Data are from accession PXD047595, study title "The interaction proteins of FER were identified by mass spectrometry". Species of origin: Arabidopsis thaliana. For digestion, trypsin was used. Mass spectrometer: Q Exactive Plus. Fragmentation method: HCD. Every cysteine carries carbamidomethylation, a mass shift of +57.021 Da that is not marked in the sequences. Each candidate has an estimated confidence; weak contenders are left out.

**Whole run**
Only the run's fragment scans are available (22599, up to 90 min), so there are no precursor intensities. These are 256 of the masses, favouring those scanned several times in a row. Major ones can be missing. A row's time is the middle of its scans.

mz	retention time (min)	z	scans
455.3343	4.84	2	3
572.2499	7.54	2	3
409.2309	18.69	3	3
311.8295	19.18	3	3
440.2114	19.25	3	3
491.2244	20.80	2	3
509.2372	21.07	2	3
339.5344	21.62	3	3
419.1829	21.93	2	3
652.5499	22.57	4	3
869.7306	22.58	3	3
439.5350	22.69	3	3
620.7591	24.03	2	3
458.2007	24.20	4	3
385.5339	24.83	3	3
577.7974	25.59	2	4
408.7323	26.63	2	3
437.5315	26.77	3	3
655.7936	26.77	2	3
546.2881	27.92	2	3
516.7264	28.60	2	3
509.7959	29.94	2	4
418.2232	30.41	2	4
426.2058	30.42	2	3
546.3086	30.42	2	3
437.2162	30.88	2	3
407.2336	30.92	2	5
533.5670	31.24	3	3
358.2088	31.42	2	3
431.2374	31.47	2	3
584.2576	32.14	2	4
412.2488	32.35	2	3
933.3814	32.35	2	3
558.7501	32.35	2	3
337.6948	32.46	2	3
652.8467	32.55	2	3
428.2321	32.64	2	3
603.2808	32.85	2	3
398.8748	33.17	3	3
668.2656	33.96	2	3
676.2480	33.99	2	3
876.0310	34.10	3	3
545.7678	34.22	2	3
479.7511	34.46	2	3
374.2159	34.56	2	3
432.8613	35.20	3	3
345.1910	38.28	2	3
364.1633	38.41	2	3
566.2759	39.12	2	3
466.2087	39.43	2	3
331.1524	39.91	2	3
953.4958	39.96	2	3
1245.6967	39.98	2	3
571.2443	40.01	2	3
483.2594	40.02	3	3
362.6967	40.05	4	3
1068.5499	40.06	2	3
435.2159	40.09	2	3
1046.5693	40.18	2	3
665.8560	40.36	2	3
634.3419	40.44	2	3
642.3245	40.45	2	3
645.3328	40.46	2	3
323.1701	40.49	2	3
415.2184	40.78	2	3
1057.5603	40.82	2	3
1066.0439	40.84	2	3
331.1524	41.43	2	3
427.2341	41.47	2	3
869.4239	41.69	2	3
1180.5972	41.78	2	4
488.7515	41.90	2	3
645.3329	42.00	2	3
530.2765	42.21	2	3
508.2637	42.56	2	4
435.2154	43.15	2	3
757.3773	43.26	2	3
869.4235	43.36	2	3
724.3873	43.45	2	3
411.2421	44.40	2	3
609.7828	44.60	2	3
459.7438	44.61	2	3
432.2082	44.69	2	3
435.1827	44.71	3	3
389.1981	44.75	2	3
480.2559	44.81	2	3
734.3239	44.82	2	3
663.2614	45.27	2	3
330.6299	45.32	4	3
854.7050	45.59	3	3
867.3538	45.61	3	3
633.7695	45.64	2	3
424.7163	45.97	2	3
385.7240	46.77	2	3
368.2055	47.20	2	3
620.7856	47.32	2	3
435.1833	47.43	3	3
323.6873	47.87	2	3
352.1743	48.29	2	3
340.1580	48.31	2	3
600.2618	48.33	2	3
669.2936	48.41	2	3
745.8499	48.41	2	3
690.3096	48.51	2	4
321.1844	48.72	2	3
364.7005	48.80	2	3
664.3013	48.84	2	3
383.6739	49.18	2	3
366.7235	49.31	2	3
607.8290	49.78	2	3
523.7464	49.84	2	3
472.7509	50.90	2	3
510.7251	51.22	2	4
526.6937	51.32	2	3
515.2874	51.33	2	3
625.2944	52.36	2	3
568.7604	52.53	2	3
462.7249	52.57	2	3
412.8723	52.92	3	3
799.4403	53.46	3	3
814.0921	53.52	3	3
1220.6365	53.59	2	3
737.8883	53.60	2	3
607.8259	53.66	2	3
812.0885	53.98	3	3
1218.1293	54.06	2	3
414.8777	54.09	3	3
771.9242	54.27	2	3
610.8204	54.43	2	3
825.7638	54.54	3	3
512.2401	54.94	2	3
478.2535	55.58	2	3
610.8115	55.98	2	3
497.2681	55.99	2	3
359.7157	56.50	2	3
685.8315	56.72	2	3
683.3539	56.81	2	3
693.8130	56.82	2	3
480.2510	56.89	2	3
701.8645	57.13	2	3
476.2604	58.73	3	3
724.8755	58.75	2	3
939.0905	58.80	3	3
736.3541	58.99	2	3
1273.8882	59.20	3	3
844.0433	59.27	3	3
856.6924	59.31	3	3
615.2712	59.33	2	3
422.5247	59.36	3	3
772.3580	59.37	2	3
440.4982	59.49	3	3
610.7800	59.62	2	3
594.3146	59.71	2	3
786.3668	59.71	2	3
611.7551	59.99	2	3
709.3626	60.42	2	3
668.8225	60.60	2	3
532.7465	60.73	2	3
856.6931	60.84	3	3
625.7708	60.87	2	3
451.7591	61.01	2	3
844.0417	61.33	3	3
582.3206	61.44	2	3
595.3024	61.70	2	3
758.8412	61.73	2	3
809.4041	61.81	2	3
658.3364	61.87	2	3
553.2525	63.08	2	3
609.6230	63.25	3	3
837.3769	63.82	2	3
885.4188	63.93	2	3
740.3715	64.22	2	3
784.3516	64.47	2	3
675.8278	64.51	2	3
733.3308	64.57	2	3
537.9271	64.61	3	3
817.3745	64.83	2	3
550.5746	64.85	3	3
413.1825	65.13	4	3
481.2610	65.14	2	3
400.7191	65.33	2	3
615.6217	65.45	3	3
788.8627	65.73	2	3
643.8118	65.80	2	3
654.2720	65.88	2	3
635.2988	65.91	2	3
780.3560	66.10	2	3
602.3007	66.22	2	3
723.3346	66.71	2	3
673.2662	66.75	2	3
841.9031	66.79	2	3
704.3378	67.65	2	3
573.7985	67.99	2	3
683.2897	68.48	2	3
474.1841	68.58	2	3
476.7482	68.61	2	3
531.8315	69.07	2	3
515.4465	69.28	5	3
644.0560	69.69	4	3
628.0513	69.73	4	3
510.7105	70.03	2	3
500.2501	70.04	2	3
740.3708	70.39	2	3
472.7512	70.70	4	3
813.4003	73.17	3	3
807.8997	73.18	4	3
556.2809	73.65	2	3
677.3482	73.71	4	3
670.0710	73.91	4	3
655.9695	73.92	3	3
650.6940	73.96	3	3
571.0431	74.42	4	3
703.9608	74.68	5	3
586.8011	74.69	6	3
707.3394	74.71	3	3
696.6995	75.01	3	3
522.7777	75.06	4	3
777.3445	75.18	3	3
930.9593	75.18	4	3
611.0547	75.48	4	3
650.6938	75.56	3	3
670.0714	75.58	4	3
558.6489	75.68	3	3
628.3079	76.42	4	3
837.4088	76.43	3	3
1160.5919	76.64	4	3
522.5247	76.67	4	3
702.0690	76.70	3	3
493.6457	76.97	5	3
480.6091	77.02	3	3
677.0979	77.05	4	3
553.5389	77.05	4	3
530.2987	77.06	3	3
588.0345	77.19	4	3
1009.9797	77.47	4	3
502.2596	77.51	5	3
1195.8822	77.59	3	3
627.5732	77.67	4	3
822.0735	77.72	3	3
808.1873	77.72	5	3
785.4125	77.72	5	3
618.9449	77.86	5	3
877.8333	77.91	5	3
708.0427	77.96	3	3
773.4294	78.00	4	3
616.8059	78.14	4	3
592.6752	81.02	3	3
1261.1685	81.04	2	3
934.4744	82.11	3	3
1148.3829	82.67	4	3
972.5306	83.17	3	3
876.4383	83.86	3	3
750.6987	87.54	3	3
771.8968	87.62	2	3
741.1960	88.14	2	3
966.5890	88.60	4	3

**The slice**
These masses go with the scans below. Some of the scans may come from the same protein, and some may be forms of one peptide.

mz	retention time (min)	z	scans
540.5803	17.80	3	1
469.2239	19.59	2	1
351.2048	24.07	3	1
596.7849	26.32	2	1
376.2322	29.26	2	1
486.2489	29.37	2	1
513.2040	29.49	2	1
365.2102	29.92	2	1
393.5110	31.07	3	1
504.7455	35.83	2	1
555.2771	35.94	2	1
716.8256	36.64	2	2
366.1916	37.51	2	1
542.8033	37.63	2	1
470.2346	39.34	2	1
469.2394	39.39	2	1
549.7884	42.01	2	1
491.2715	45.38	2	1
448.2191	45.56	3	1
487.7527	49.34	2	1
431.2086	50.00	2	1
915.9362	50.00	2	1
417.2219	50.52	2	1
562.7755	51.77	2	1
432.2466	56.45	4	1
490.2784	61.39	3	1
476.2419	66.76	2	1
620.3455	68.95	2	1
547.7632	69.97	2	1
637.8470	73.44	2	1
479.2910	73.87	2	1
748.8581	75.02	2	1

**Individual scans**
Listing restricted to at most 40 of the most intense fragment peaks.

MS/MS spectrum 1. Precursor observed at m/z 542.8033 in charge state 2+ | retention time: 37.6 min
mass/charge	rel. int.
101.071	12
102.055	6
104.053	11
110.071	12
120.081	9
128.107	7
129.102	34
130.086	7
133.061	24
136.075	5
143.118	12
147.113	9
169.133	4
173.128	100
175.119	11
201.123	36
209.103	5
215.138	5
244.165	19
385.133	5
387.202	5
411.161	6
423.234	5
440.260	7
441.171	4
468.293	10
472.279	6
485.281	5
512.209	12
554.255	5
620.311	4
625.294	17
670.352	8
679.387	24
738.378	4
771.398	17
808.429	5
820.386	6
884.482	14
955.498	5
Candidates:
1) TVITSDHALK (confidence 99%)
Marked peaks: immonium H (110.07); y1-18 (129.10); y1-17 (130.09); y1 (147.11); a2 (173.13); b2 (201.12); HA internal (209.10); IT internal (215.14); SDHA internal (411.16); TSDH internal (441.17); y4 (468.29); y6 (670.35); y7 (771.40); y8 (884.48)

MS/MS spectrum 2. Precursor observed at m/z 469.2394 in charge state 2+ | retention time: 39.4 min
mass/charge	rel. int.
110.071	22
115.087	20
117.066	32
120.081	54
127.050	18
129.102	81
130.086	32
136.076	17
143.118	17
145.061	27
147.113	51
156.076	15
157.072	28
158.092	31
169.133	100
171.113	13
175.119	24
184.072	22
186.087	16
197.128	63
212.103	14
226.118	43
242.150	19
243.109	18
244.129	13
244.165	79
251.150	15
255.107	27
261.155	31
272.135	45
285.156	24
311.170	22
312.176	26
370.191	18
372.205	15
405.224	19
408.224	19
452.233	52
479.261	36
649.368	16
Candidates:
1) GSGSGIAFNK (confidence 99%)
Marked peaks: a2 (117.07); immonium F (120.08); b2-18 (127.05); y1-18 (129.10); y1-17 (130.09); b2 (145.06); y1 (147.11); b3-18 (184.07); GIA internal (242.15); y2-17 (244.13); y2 (261.16); y3 (408.22); y4 (479.26); y6 (649.37)

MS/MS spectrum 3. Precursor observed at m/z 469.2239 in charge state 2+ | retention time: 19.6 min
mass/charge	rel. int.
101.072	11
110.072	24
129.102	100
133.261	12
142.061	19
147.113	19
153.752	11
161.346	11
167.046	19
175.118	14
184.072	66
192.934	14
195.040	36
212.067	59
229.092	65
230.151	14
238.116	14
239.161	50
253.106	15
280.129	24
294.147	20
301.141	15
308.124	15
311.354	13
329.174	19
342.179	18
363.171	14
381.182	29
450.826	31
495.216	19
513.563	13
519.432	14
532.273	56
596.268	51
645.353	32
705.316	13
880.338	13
Candidates:
1) NNLTNSM[+15.9949]K (confidence 99%)
Marked peaks: y1-18 (129.10); y1 (147.11); b2-17 (212.07); b2 (229.09); y2-64 (230.15); y2 (294.15); b3 (342.18); y3-18 (363.17); y3 (381.18); y4 (495.22); y5-64 (532.27); y5 (596.27); y6-64 (645.35)

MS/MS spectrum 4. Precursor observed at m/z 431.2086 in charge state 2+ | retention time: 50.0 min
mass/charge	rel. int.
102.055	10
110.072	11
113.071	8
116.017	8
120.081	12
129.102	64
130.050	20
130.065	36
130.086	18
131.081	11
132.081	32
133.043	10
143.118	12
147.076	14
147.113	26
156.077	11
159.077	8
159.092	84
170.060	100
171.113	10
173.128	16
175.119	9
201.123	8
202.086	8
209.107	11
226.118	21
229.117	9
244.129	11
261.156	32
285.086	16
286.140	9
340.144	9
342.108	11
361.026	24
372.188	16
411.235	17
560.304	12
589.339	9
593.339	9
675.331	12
Candidates:
1) WDGLENK (confidence 99%)
Marked peaks: immonium E (102.06); y1-18 (129.10); y1-17 (130.09); y1 (147.11); immonium W (159.09); y2-17 (244.13); y2 (261.16); DGL internal (286.14); y3-18 (372.19); y5 (560.30); y6 (675.33)

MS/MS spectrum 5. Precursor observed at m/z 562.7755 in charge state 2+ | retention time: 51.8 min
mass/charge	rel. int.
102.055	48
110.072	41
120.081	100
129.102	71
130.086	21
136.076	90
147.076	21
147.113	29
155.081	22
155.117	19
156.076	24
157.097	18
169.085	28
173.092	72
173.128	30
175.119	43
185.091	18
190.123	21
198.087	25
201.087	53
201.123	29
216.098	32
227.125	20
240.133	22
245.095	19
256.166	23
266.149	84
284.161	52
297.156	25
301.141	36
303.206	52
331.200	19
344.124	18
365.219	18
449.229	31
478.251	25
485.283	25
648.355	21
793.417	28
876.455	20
Candidates:
1) AEEFAVETTK (confidence 70%)
Marked peaks: immonium E (102.06); immonium F (120.08); y1-18 (129.10); y1-17 (130.09); y1 (147.11); a2 (173.09); b2 (201.09); y3-18 (331.20); y4 (478.25); y6 (648.36)

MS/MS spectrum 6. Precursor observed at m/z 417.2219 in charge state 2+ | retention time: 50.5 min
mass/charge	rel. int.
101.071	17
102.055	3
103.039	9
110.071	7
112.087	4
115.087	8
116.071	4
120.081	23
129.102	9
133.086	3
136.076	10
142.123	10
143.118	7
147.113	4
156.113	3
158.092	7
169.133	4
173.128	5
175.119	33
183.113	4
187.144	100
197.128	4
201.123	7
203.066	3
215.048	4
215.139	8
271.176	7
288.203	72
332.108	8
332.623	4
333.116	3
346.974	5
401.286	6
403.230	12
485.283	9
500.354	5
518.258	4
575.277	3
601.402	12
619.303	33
Candidates:
1) TITDDLR (confidence 99%)
Marked peaks: immonium R-17 (112.09); y1-17 (158.09); y1 (175.12); a2 (187.14); b2-18 (197.13); b2 (215.14); y2-17 (271.18); y2 (288.20); TDD internal (332.11); y3 (403.23); y4 (518.26); y5 (619.30)

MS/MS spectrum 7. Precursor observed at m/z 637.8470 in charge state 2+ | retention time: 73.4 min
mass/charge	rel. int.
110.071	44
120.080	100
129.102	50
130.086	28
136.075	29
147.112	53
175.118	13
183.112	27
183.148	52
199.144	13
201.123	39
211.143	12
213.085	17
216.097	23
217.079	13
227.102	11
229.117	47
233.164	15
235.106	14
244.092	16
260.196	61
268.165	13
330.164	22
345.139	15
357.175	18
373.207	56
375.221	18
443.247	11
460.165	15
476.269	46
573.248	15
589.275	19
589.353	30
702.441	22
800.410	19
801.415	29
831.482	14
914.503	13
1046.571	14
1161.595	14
Candidates:
1) IDTNELITDLK (confidence 99%)
Marked peaks: y1-18 (129.10); y1-17 (130.09); y1 (147.11); a2 (201.12); b2 (229.12); y2 (260.20); b3 (330.16); TNE internal (345.14); NEL internal (357.18); y3 (375.22); LITD internal (443.25); DTNE internal (460.17); y4 (476.27); b5 (573.25); y5 (589.35); y6 (702.44); y7 (831.48); y9 (1046.57); y10 (1161.60)

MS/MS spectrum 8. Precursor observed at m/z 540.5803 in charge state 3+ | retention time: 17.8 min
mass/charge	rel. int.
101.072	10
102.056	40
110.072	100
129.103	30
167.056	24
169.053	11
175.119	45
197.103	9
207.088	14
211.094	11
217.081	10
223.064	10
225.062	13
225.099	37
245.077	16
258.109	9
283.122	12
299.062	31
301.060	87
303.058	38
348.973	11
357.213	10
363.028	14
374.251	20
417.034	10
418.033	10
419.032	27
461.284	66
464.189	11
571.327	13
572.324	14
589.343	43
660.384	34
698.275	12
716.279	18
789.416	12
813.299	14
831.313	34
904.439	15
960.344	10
Candidates:
1) HSTSSTDDEAQSAKR (confidence 99%)
Marked peaks: immonium Q (101.07); immonium E (102.06); immonium H (110.07); y1 (175.12); a2 (197.10); b2-18 (207.09); TD internal (217.08); b2 (225.10); DE internal (245.08); y3 (374.25); y4 (461.28); y5-18 (571.33); y5-17 (572.32); y5 (589.34); y6 (660.38); b7-18 (698.28); b7 (716.28); y7 (789.42); b8-18 (813.30); b8 (831.31); y8 (904.44); b9 (960.34)

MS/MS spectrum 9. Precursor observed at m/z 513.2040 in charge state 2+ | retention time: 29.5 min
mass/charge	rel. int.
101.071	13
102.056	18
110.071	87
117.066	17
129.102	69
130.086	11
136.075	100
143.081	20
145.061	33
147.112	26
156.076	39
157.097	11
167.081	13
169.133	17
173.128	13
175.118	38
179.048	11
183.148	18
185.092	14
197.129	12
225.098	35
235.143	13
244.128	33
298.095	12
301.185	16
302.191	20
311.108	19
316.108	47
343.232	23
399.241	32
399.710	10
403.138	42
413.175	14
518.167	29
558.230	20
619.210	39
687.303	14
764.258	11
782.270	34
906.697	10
Candidates:
1) SGVYTDSHC (confidence 99%)
Marked peaks: immonium H (110.07); a2 (117.07); GV-28 internal (129.10); immonium Y (136.08); b2 (145.06); GV internal (157.10); y1 (179.05); SH internal (225.10); b3 (244.13); y2-18 (298.10); y2 (316.11); y3 (403.14); y4 (518.17); y5 (619.21); y6-18 (764.26); y6 (782.27)

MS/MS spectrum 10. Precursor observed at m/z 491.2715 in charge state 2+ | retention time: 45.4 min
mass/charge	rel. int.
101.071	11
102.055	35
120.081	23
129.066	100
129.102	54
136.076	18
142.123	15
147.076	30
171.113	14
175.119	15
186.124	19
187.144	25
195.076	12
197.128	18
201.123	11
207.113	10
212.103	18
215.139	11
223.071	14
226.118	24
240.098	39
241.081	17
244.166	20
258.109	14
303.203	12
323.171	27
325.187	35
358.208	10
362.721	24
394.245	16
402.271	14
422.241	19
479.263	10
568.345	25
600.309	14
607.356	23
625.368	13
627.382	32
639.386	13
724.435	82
Candidates:
1) EQPPQVGKV (confidence 98%)
Marked peaks: immonium Q (101.07); a1 (102.06); b2-18 (240.10); b2-17 (241.08); b2 (258.11); y3 (303.20); QPP internal (323.17); PQV internal (325.19); y7^2 (362.72); y4 (402.27); PPQV internal (422.24); PPQVG internal (479.26); PPQVGK internal (607.36); y6 (627.38); y7 (724.44)

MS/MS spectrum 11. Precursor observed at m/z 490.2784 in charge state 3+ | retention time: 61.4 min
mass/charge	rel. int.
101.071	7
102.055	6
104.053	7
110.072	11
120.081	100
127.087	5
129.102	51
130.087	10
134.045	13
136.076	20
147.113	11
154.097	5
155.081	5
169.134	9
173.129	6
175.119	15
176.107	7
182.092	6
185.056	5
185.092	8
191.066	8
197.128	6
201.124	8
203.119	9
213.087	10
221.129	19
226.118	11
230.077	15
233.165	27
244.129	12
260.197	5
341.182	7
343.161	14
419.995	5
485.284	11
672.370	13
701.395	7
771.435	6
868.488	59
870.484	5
Candidates:
1) IFPDKPVTVRPAE (confidence 60%)
Marked peaks: immonium E (102.06); immonium F (120.08); a2 (233.17); b6-17^2 (341.18); y6 (672.37); y7 (771.44); y8 (868.49)

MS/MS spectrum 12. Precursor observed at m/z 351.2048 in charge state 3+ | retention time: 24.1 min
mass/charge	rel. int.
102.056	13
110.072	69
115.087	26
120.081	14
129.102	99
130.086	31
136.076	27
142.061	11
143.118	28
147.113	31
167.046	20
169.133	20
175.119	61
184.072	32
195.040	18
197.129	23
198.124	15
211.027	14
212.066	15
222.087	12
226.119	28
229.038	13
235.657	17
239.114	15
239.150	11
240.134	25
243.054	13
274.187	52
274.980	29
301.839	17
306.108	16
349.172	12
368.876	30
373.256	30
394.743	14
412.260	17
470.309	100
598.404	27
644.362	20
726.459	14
Candidates:
1) NNPQKPVVR (confidence 99%)
Marked peaks: y1 (175.12); b2-17 (212.07); y4^2 (235.66); y2 (274.19); y3 (373.26); y7^2 (412.26); y4 (470.31); y5 (598.40); y6 (726.46)

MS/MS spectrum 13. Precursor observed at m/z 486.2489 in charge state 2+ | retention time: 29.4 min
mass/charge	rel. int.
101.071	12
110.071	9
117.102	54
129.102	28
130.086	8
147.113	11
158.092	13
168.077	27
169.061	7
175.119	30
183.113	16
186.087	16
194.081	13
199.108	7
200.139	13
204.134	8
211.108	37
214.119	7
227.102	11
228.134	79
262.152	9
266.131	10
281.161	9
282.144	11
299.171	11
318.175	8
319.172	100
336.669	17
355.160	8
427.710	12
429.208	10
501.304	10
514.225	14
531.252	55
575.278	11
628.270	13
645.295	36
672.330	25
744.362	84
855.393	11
Candidates:
1) VQVNPDGSR (confidence 99%)
Marked peaks: immonium Q (101.07); y1-17 (158.09); y1 (175.12); a2 (200.14); b2-17 (211.11); VN internal (214.12); b2 (228.13); y2 (262.15); y5^2 (266.13); y3 (319.17); y8-18^2 (427.71); y5-17 (514.23); y5 (531.25); y6-17 (628.27); y6 (645.30); y7 (744.36); y8-17 (855.39)
Probable second peptide in the scan: QGLPEQNGK, charge 2, m/z 485.75; its peaks: y1 (147.11); b2 (186.09); y2 (204.13); b3 (299.17); y3 (318.18); y5 (575.28); y6 (672.33)

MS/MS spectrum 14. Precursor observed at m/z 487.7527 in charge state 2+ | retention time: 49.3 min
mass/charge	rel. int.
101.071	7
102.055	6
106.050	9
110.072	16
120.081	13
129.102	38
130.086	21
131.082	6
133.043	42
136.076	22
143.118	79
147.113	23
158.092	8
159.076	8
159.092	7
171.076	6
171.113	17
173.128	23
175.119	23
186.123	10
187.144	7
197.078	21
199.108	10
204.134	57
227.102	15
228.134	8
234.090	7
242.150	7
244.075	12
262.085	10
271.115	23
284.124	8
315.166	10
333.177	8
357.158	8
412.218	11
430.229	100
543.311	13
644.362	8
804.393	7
Candidates:
1) GLCTIPEGK (confidence 99%)
Marked peaks: immonium E (102.06); y1-18 (129.10); y1-17 (130.09); immonium C(cam) (133.04); a2 (143.12); y1 (147.11); b2 (171.11); y2-18 (186.12); PE-28 internal (199.11); y2 (204.13); PE internal (227.10); CT-28 internal (234.09); CT-18 internal (244.08); CT internal (262.09); PEG internal (284.12); y3-18 (315.17); y3 (333.18); y4-18 (412.22); y4 (430.23); y5 (543.31); y6 (644.36); y7 (804.39)

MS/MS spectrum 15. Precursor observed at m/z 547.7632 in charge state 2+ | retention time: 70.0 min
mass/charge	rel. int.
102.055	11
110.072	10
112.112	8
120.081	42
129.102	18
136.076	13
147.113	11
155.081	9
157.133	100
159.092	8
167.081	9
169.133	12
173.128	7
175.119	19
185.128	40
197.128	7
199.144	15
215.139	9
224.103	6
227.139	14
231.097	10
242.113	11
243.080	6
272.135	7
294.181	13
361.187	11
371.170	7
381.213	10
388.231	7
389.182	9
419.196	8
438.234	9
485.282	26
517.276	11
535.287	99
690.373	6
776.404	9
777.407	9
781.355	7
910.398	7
Candidates:
1) ALEMDPGSFK (confidence 99%)
Marked peaks: immonium E (102.06); immonium F (120.08); y1-18 (129.10); y1 (147.11); PG internal (155.08); a2 (157.13); b2 (185.13); PGS-18 internal (224.10); PGS internal (242.11); y2 (294.18); y3 (381.21); PGSF internal (389.18); y4 (438.23); y5-18 (517.28); y5 (535.29); y7 (781.36); y8 (910.40)

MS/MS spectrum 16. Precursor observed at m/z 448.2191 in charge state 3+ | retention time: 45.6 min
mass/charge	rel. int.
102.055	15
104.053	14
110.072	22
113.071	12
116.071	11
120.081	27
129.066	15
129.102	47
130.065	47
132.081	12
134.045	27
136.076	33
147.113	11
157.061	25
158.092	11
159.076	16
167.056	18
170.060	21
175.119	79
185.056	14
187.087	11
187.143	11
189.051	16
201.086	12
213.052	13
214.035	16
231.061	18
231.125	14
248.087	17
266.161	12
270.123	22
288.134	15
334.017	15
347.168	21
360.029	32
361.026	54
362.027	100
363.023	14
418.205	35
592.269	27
Candidates:
1) KHIVGMTGDGVND (confidence 75%)
Marked peaks: immonium M (104.05); immonium H (110.07); y1 (134.05); y2-17 (231.06); y2 (248.09); b2 (266.16)

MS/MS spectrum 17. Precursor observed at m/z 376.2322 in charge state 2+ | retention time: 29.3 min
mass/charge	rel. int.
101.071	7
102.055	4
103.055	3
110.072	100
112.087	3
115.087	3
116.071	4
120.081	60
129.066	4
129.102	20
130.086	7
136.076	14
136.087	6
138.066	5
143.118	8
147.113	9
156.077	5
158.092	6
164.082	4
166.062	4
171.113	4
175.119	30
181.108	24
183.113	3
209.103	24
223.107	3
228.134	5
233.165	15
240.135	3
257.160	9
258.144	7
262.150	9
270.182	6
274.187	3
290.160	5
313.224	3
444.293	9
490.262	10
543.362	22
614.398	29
Candidates:
1) HAVGLVR (confidence 99%)
Marked peaks: immonium H (110.07); immonium R-17 (112.09); AV-28 internal (143.12); y1-17 (158.09); AV internal (171.11); y1 (175.12); a2 (181.11); b2 (209.10); AVG internal (228.13); y2-17 (257.16); VGL internal (270.18); y2 (274.19); b3-18 (290.16); y4 (444.29); y5 (543.36); y6 (614.40)

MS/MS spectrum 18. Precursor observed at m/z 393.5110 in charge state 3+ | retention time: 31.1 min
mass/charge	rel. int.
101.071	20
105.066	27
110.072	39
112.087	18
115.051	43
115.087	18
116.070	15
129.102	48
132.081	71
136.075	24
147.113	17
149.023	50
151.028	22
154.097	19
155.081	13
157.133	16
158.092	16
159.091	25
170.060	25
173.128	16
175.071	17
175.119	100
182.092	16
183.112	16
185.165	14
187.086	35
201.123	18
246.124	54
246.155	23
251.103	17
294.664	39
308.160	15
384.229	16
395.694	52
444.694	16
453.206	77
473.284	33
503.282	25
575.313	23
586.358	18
Candidates:
1) SWDSDRQER (confidence 98%)
Marked peaks: immonium Q (101.07); immonium R-17 (112.09); y1-17 (158.09); immonium W (159.09); y1 (175.12); a2 (246.12); y4^2 (294.66); y6^2 (395.69); y7-17^2 (444.69); y7^2 (453.21)

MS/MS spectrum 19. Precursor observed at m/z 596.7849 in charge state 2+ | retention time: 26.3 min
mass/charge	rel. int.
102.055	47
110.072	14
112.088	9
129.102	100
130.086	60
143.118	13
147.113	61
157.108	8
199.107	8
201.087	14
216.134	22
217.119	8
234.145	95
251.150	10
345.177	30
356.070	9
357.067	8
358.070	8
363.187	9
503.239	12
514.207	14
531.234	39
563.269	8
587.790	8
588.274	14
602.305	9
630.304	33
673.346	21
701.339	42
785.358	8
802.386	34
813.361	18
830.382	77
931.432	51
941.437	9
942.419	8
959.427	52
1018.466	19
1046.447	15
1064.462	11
Candidates:
1) RMNEVAEESK (confidence 99%)
Marked peaks: immonium E (102.06); immonium R-17 (112.09); y1-18 (129.10); y1-17 (130.09); y1 (147.11); AE internal (201.09); y2-18 (216.13); y2-17 (217.12); y2 (234.15); y3-18 (345.18); y3 (363.19); a4 (503.24); b4-17 (514.21); b4 (531.23); y5 (563.27); parent-17^2 (588.27); a5 (602.31); b5 (630.30); a6 (673.35); b6 (701.34); a7 (802.39); b7-17 (813.36); b7 (830.38); a8 (931.43); b8 (959.43); a9 (1018.47); b9 (1046.45)

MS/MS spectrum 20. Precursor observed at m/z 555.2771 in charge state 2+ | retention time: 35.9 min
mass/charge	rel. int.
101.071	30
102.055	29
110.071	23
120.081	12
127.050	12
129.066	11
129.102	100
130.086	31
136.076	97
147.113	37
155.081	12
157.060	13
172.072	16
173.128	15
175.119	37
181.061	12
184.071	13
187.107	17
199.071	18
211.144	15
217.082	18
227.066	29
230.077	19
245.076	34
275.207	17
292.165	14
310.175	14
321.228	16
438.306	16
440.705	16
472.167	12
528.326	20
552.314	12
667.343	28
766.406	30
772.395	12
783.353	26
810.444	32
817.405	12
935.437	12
Candidates:
1) EDVVDNYKK (confidence 99%)
Marked peaks: a1 (102.06); y1-18 (129.10); y1-17 (130.09); immonium Y (136.08); y1 (147.11); a2 (217.08); b2-18 (227.07); b2 (245.08); y2 (275.21); y4 (552.31); y5 (667.34); y6 (766.41)

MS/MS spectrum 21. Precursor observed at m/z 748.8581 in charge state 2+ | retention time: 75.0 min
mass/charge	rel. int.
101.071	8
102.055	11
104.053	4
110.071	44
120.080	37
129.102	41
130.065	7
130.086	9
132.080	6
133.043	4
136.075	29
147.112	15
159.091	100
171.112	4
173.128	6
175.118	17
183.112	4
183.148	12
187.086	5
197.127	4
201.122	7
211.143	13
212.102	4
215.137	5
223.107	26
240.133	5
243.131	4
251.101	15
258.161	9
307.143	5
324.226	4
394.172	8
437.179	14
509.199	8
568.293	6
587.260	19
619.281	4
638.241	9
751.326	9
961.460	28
Candidates:
1) SYWVPLIEDSCK (confidence 99%)
Marked peaks: immonium E (102.06); y1-18 (129.10); y1-17 (130.09); immonium C(cam) (133.04); immonium Y (136.08); y1 (147.11); immonium W (159.09); PL-28 internal (183.15); VP internal (197.13); PL internal (211.14); IE-28 internal (215.14); a2 (223.11); IE internal (243.13); b2 (251.10); y2 (307.14); PLI internal (324.23); y3 (394.17); b3 (437.18); y4 (509.20); PLIED internal (568.29); y5 (638.24); y6 (751.33); y8 (961.46)

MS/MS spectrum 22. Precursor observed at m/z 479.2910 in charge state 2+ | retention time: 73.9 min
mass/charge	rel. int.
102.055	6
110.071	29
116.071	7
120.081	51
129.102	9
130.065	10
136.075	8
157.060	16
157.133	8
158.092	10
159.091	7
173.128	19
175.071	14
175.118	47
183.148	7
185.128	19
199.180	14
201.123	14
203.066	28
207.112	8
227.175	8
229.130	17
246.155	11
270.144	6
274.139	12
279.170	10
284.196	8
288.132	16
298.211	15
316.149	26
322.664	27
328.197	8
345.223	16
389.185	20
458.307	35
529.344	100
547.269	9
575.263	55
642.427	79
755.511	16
Candidates:
1) SDILALVAR (confidence 99%)
Marked peaks: LA-28 internal (157.13); y1-17 (158.09); a2 (175.07); y1 (175.12); LA internal (185.13); IL-28 internal (199.18); b2 (203.07); IL internal (227.18); y2-17 (229.13); y2 (246.16); ALV internal (284.20); ILA internal (298.21); b3 (316.15); y3-17 (328.20); y3 (345.22); y4 (458.31); y5 (529.34); y6 (642.43); y7 (755.51)

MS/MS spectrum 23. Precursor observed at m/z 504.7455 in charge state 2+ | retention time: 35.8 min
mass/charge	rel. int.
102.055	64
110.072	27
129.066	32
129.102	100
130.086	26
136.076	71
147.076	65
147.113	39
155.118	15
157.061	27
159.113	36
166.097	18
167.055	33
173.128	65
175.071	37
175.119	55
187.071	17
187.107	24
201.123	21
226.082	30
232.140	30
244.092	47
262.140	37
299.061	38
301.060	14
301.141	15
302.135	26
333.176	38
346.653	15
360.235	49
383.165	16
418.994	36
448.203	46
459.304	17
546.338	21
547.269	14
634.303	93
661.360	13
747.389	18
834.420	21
Candidates:
1) SSSISVDADK (confidence 99%)
Marked peaks: y1-18 (129.10); y1-17 (130.09); a2 (147.08); y1 (147.11); b2-18 (157.06); b2 (175.07); b3-18 (244.09); y2 (262.14); SVD internal (302.14); y3 (333.18); y4 (448.20); y5 (547.27); y6 (634.30); y7 (747.39); y8 (834.42)

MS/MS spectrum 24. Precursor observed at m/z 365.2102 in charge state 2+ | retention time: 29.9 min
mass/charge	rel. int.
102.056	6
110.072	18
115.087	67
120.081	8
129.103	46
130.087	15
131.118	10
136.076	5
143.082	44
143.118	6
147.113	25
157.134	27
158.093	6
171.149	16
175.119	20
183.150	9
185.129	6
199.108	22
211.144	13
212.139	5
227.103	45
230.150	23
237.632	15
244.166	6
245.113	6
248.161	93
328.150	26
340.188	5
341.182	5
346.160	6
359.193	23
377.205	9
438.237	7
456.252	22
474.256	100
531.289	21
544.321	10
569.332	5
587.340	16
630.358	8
Candidates:
1) AALPETK (confidence 99%)
Marked peaks: immonium E (102.06); a2 (115.09); y1-18 (129.10); y1-17 (130.09); b2 (143.08); y1 (147.11); AL-28 internal (157.13); LP-28 internal (183.15); AL internal (185.13); PE-28 internal (199.11); LP internal (211.14); PE internal (227.10); y2-18 (230.15); y4^2 (237.63); y2 (248.16); PET internal (328.15); LPE internal (340.19); y3-18 (359.19); y3 (377.21); y4 (474.26); y5-18 (569.33); y5 (587.34)

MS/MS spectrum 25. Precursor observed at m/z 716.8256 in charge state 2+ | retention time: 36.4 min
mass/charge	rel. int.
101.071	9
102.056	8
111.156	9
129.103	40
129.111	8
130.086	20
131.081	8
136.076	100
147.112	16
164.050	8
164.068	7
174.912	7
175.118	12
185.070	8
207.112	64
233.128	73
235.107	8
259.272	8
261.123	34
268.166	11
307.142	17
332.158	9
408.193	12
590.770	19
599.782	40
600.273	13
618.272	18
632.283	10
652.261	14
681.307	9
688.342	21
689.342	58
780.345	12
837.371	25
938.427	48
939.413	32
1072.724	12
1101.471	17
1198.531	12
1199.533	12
Candidates:
1) AYPYTGKDETCK (confidence 99%)
Marked peaks: immonium E (102.06); y1-18 (129.10); y1-17 (130.09); immonium Y (136.08); y1 (147.11); a2 (207.11); YP-28 internal (233.13); b2 (235.11); YP internal (261.12); y2 (307.14); b3 (332.16); y3 (408.19); y10-18^2 (590.77); y10^2 (599.78); y5 (652.26); y11^2 (681.31); y6 (780.35); y7 (837.37); y8 (938.43); y9 (1101.47); y10 (1198.53); y10 13C (1199.53)

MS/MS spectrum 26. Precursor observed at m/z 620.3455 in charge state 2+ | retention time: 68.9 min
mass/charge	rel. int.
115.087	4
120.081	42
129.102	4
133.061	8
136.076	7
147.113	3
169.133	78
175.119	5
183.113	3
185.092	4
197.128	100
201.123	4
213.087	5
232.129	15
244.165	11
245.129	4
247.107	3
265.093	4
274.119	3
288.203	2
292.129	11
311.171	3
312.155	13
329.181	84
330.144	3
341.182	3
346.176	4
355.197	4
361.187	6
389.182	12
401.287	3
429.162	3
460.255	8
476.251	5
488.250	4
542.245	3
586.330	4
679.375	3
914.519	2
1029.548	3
Candidates:
1) IPDSEIIVEPK (confidence 90%)
Marked peaks: y1-18 (129.10); y1 (147.11); y2 (244.17); y3-18 (355.20); b5 (542.25); y8 (914.52); y9 (1029.55)

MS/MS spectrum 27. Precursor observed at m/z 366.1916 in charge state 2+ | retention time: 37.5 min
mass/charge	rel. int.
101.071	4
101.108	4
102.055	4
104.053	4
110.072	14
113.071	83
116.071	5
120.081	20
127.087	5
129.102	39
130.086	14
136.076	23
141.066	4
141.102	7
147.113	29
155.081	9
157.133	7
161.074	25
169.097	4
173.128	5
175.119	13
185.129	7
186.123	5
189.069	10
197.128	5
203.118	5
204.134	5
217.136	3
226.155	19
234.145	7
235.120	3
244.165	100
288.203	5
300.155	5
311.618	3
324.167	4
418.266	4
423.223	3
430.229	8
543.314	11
Candidates:
1) GMLADPK (confidence 95%)
Marked peaks: immonium K (101.11); immonium M (104.05); y1-18 (129.10); y1-17 (130.09); y1 (147.11); a2 (161.07); b2 (189.07); y2-18 (226.16); y2 (244.17); LAD internal (300.16); y4 (430.23); y5 (543.31)

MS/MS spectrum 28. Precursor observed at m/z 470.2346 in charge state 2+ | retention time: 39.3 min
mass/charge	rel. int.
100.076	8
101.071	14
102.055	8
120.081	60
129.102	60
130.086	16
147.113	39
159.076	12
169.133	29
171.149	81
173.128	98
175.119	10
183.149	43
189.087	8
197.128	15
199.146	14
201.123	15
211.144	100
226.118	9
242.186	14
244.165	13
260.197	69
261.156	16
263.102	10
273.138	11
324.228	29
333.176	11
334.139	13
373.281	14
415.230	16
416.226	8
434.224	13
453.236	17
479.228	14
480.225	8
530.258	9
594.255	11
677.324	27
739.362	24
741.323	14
Candidates:
1) VVFDAM[+15.9949]NK (confidence 99%)
Marked peaks: immonium F (120.08); y1-18 (129.10); y1-17 (130.09); y1 (147.11); a2 (171.15); b2 (199.15); y2 (261.16); FDA internal (334.14); y4-64 (415.23); y4 (479.23); y5-64 (530.26); y5 (594.26); y6-64 (677.32); y6 (741.32)

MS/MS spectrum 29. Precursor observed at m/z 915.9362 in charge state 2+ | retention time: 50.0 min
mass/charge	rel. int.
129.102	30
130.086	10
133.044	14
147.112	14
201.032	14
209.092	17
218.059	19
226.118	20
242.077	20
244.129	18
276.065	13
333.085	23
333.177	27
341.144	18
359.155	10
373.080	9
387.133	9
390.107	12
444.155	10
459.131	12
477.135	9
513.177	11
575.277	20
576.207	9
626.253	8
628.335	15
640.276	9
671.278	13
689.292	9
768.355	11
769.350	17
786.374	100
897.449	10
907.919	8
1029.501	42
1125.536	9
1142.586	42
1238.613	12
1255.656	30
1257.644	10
Candidates:
1) GCDGSVLLDKPNNQGEK (confidence 99%)
Marked peaks: y1-18 (129.10); y1-17 (130.09); immonium C(cam) (133.04); y1 (147.11); b2 (218.06); DK internal (244.13); CD internal (276.07); b3 (333.09); y3 (333.18); DGSV internal (359.16); b4 (390.11); b5-18 (459.13); b5 (477.14); y5 (575.28); b6 (576.21); y11^2 (628.34); b7-18 (671.28); b7 (689.29); y7-18 (768.36); y7-17 (769.35); y7 (786.37); y8-17 (897.45); y9 (1029.50); b11-17 (1125.54); y10 (1142.59); y11 (1255.66)

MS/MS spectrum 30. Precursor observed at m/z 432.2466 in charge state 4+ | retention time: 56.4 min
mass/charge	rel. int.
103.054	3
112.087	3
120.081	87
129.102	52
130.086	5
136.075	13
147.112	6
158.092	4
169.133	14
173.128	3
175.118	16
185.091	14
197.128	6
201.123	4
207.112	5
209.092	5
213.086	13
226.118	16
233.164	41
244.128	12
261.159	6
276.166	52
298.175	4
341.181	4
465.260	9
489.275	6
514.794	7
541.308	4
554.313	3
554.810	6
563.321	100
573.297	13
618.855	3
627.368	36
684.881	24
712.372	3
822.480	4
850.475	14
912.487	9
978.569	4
Candidates:
1) IFPDKPVTVRPAETR (confidence 99%)
Marked peaks: immonium R-17 (112.09); immonium F (120.08); y1-17 (158.09); PV-28 internal (169.13); VT-28 internal (173.13); y1 (175.12); PD-28 internal (185.09); PV internal (197.13); VT internal (201.12); PD internal (213.09); a2 (233.16); DK internal (244.13); b2 (261.16); y2 (276.17); PVT internal (298.18); b6-17^2 (341.18); y8^2 (465.26); y13^3 (489.28); y9^2 (514.79); y10-18^2 (554.31); y10-17^2 (554.81); y10^2 (563.32); y5 (573.30); y11-17^2 (618.86); y11^2 (627.37); y12^2 (684.88); y6-17 (712.37); y8-17 (912.49)

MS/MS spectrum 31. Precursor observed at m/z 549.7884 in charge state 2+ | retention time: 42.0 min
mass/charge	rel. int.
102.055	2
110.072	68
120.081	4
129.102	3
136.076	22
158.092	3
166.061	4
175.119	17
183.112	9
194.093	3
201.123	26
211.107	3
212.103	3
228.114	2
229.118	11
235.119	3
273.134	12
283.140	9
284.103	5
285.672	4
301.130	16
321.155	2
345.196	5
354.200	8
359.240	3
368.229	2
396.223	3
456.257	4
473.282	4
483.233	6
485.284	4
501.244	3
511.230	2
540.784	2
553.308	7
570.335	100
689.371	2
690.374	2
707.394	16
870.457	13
Candidates:
1) EVYHPNALR (confidence 99%)
Marked peaks: a1 (102.06); immonium H (110.07); immonium Y (136.08); y1-17 (158.09); y1 (175.12); a2 (201.12); b2-18 (211.11); PN internal (212.10); b2 (229.12); HP internal (235.12); YH-28 internal (273.13); PNA internal (283.14); y5^2 (285.67); YH internal (301.13); y6^2 (354.20); y3 (359.24); PNAL internal (396.22); y4-17 (456.26); y4 (473.28); b4-18 (511.23); parent-18^2 (540.78); y5-17 (553.31); y5 (570.34); y6-17 (690.37); y6 (707.39); y7 (870.46)

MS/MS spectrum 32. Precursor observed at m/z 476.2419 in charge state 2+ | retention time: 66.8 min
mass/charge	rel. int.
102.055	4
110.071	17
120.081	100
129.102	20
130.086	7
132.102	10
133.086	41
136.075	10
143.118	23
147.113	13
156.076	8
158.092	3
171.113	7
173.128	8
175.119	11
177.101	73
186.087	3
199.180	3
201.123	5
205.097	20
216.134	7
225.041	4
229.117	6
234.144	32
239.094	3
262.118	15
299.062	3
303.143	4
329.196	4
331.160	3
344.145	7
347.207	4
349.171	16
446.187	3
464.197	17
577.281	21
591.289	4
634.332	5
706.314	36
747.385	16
Candidates:
1) GFGIIDDSK (confidence 99%)
Marked peaks: immonium F (120.08); y1-18 (129.10); y1-17 (130.09); GI-28 internal (143.12); y1 (147.11); GI internal (171.11); a2 (177.10); ID-28 internal (201.12); b2 (205.10); y2-18 (216.13); ID internal (229.12); y2 (234.14); b3 (262.12); y3-18 (331.16); IDD internal (344.15); y3 (349.17); y4-18 (446.19); y4 (464.20); y5 (577.28); y7 (747.39)

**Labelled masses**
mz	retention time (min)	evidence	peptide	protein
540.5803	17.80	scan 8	HSTSSTDDEAQSAKR	NAI2
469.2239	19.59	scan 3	NNLTNSM[+15.9949]K	LPD2 (or a close relative)
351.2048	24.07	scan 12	NNPQKPVVR	PHS2
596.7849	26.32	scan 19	RMNEVAEESK	HSP70-7
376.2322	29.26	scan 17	HAVGLVR	ALEU (or a close relative)
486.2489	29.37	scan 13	VQVNPDGSR	PHS2
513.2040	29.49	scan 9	SGVYTDSHC	ALEU
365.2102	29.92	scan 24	AALPETK	ALEU
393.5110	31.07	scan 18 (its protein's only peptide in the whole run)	SWDSDRQER	CAT1 (rests on one peptide)
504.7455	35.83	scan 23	SSSISVDADK	RPS10
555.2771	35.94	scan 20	EDVVDNYKK	XYL1
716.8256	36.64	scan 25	AYPYTGKDETCK	ALEU
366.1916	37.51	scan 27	GMLADPK	AHA1 (or a close relative)
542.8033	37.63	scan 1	TVITSDHALK	LPD2 (or a close relative)
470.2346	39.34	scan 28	VVFDAM[+15.9949]NK	PER27
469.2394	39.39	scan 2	GSGSGIAFNK	TIP1-2
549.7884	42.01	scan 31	EVYHPNALR	TIP1-2
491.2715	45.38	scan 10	EQPPQVGKV	XYL1
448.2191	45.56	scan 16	KHIVGMTGDGVND (uncertain)	AHA1 (or a close relative), if the peptide is right
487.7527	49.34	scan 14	GLCTIPEGK	XYL1
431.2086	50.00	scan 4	WDGLENK	CURT1A
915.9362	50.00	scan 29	GCDGSVLLDKPNNQGEK	PER27
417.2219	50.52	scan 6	TITDDLR	RPL18B (or a close relative)
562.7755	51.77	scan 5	AEEFAVETTK (uncertain)	NAI2, if the peptide is right
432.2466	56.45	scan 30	IFPDKPVTVRPAETR	rpl16
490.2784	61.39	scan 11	IFPDKPVTVRPAE (uncertain)	rpl16, if the peptide is right
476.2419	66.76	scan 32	GFGIIDDSK	PER27
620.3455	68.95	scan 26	IPDSEIIVEPK	FLU
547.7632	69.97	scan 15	ALEMDPGSFK	PER27 (or a close relative)
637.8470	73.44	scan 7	IDTNELITDLK	CURT1A
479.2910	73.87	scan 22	SDILALVAR	PER27
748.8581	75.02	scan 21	SYWVPLIEDSCK	RPS10

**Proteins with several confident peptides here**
- Scans 1 and 3: 2 peptides of Dihydrolipoyl dehydrogenase 2, chloroplastic (LPD2, F4JLP5). These scans cover residues 179-186 and 237-246 of its 567 residues. Each could also come from a close relative.
- Scans 2 and 31: 2 peptides of Aquaporin TIP1-2 (TIP1-2, Q41963). These scans cover residues 14-22 and 38-47 of its 253 residues.
- Scans 4 and 7: 2 peptides of Protein CURVATURE THYLAKOID 1A, chloroplastic (CURT1A, O04616). These scans cover residues 71-81 and 84-90 of its 164 residues.
- Scans 9, 17, 24 and 25: 4 peptides of Thiol protease aleurain (ALEU, Q8H166). These scans cover residues 139-145, 228-239, 265-271 and 288-296 of its 358 residues. 1 of the peptides could also come from a close relative.
- Scans 10, 14 and 20: 3 peptides of Alpha-xylosidase 1 (XYL1, Q9S7Y7). These scans cover residues 102-110, 309-317 and 450-458 of its 915 residues.
- Scans 12 and 13: 2 peptides of Alpha-glucan phosphorylase 2, cytosolic (PHS2, Q9SD76). These scans cover residues 209-217 and 435-443 of its 841 residues.
- Scans 15, 22, 28, 29 and 32: 5 peptides of Peroxidase 27 (PER27, Q43735). These scans cover residues 45-52, 72-88, 98-106, 120-128 and 236-245 of its 321 residues. 1 of the peptides could also come from a close relative.
- Scans 21 and 23: 2 peptides of Small ribosomal subunit protein uS10c (RPS10, Q9LK61). These scans cover residues 79-88 and 101-112 of its 191 residues.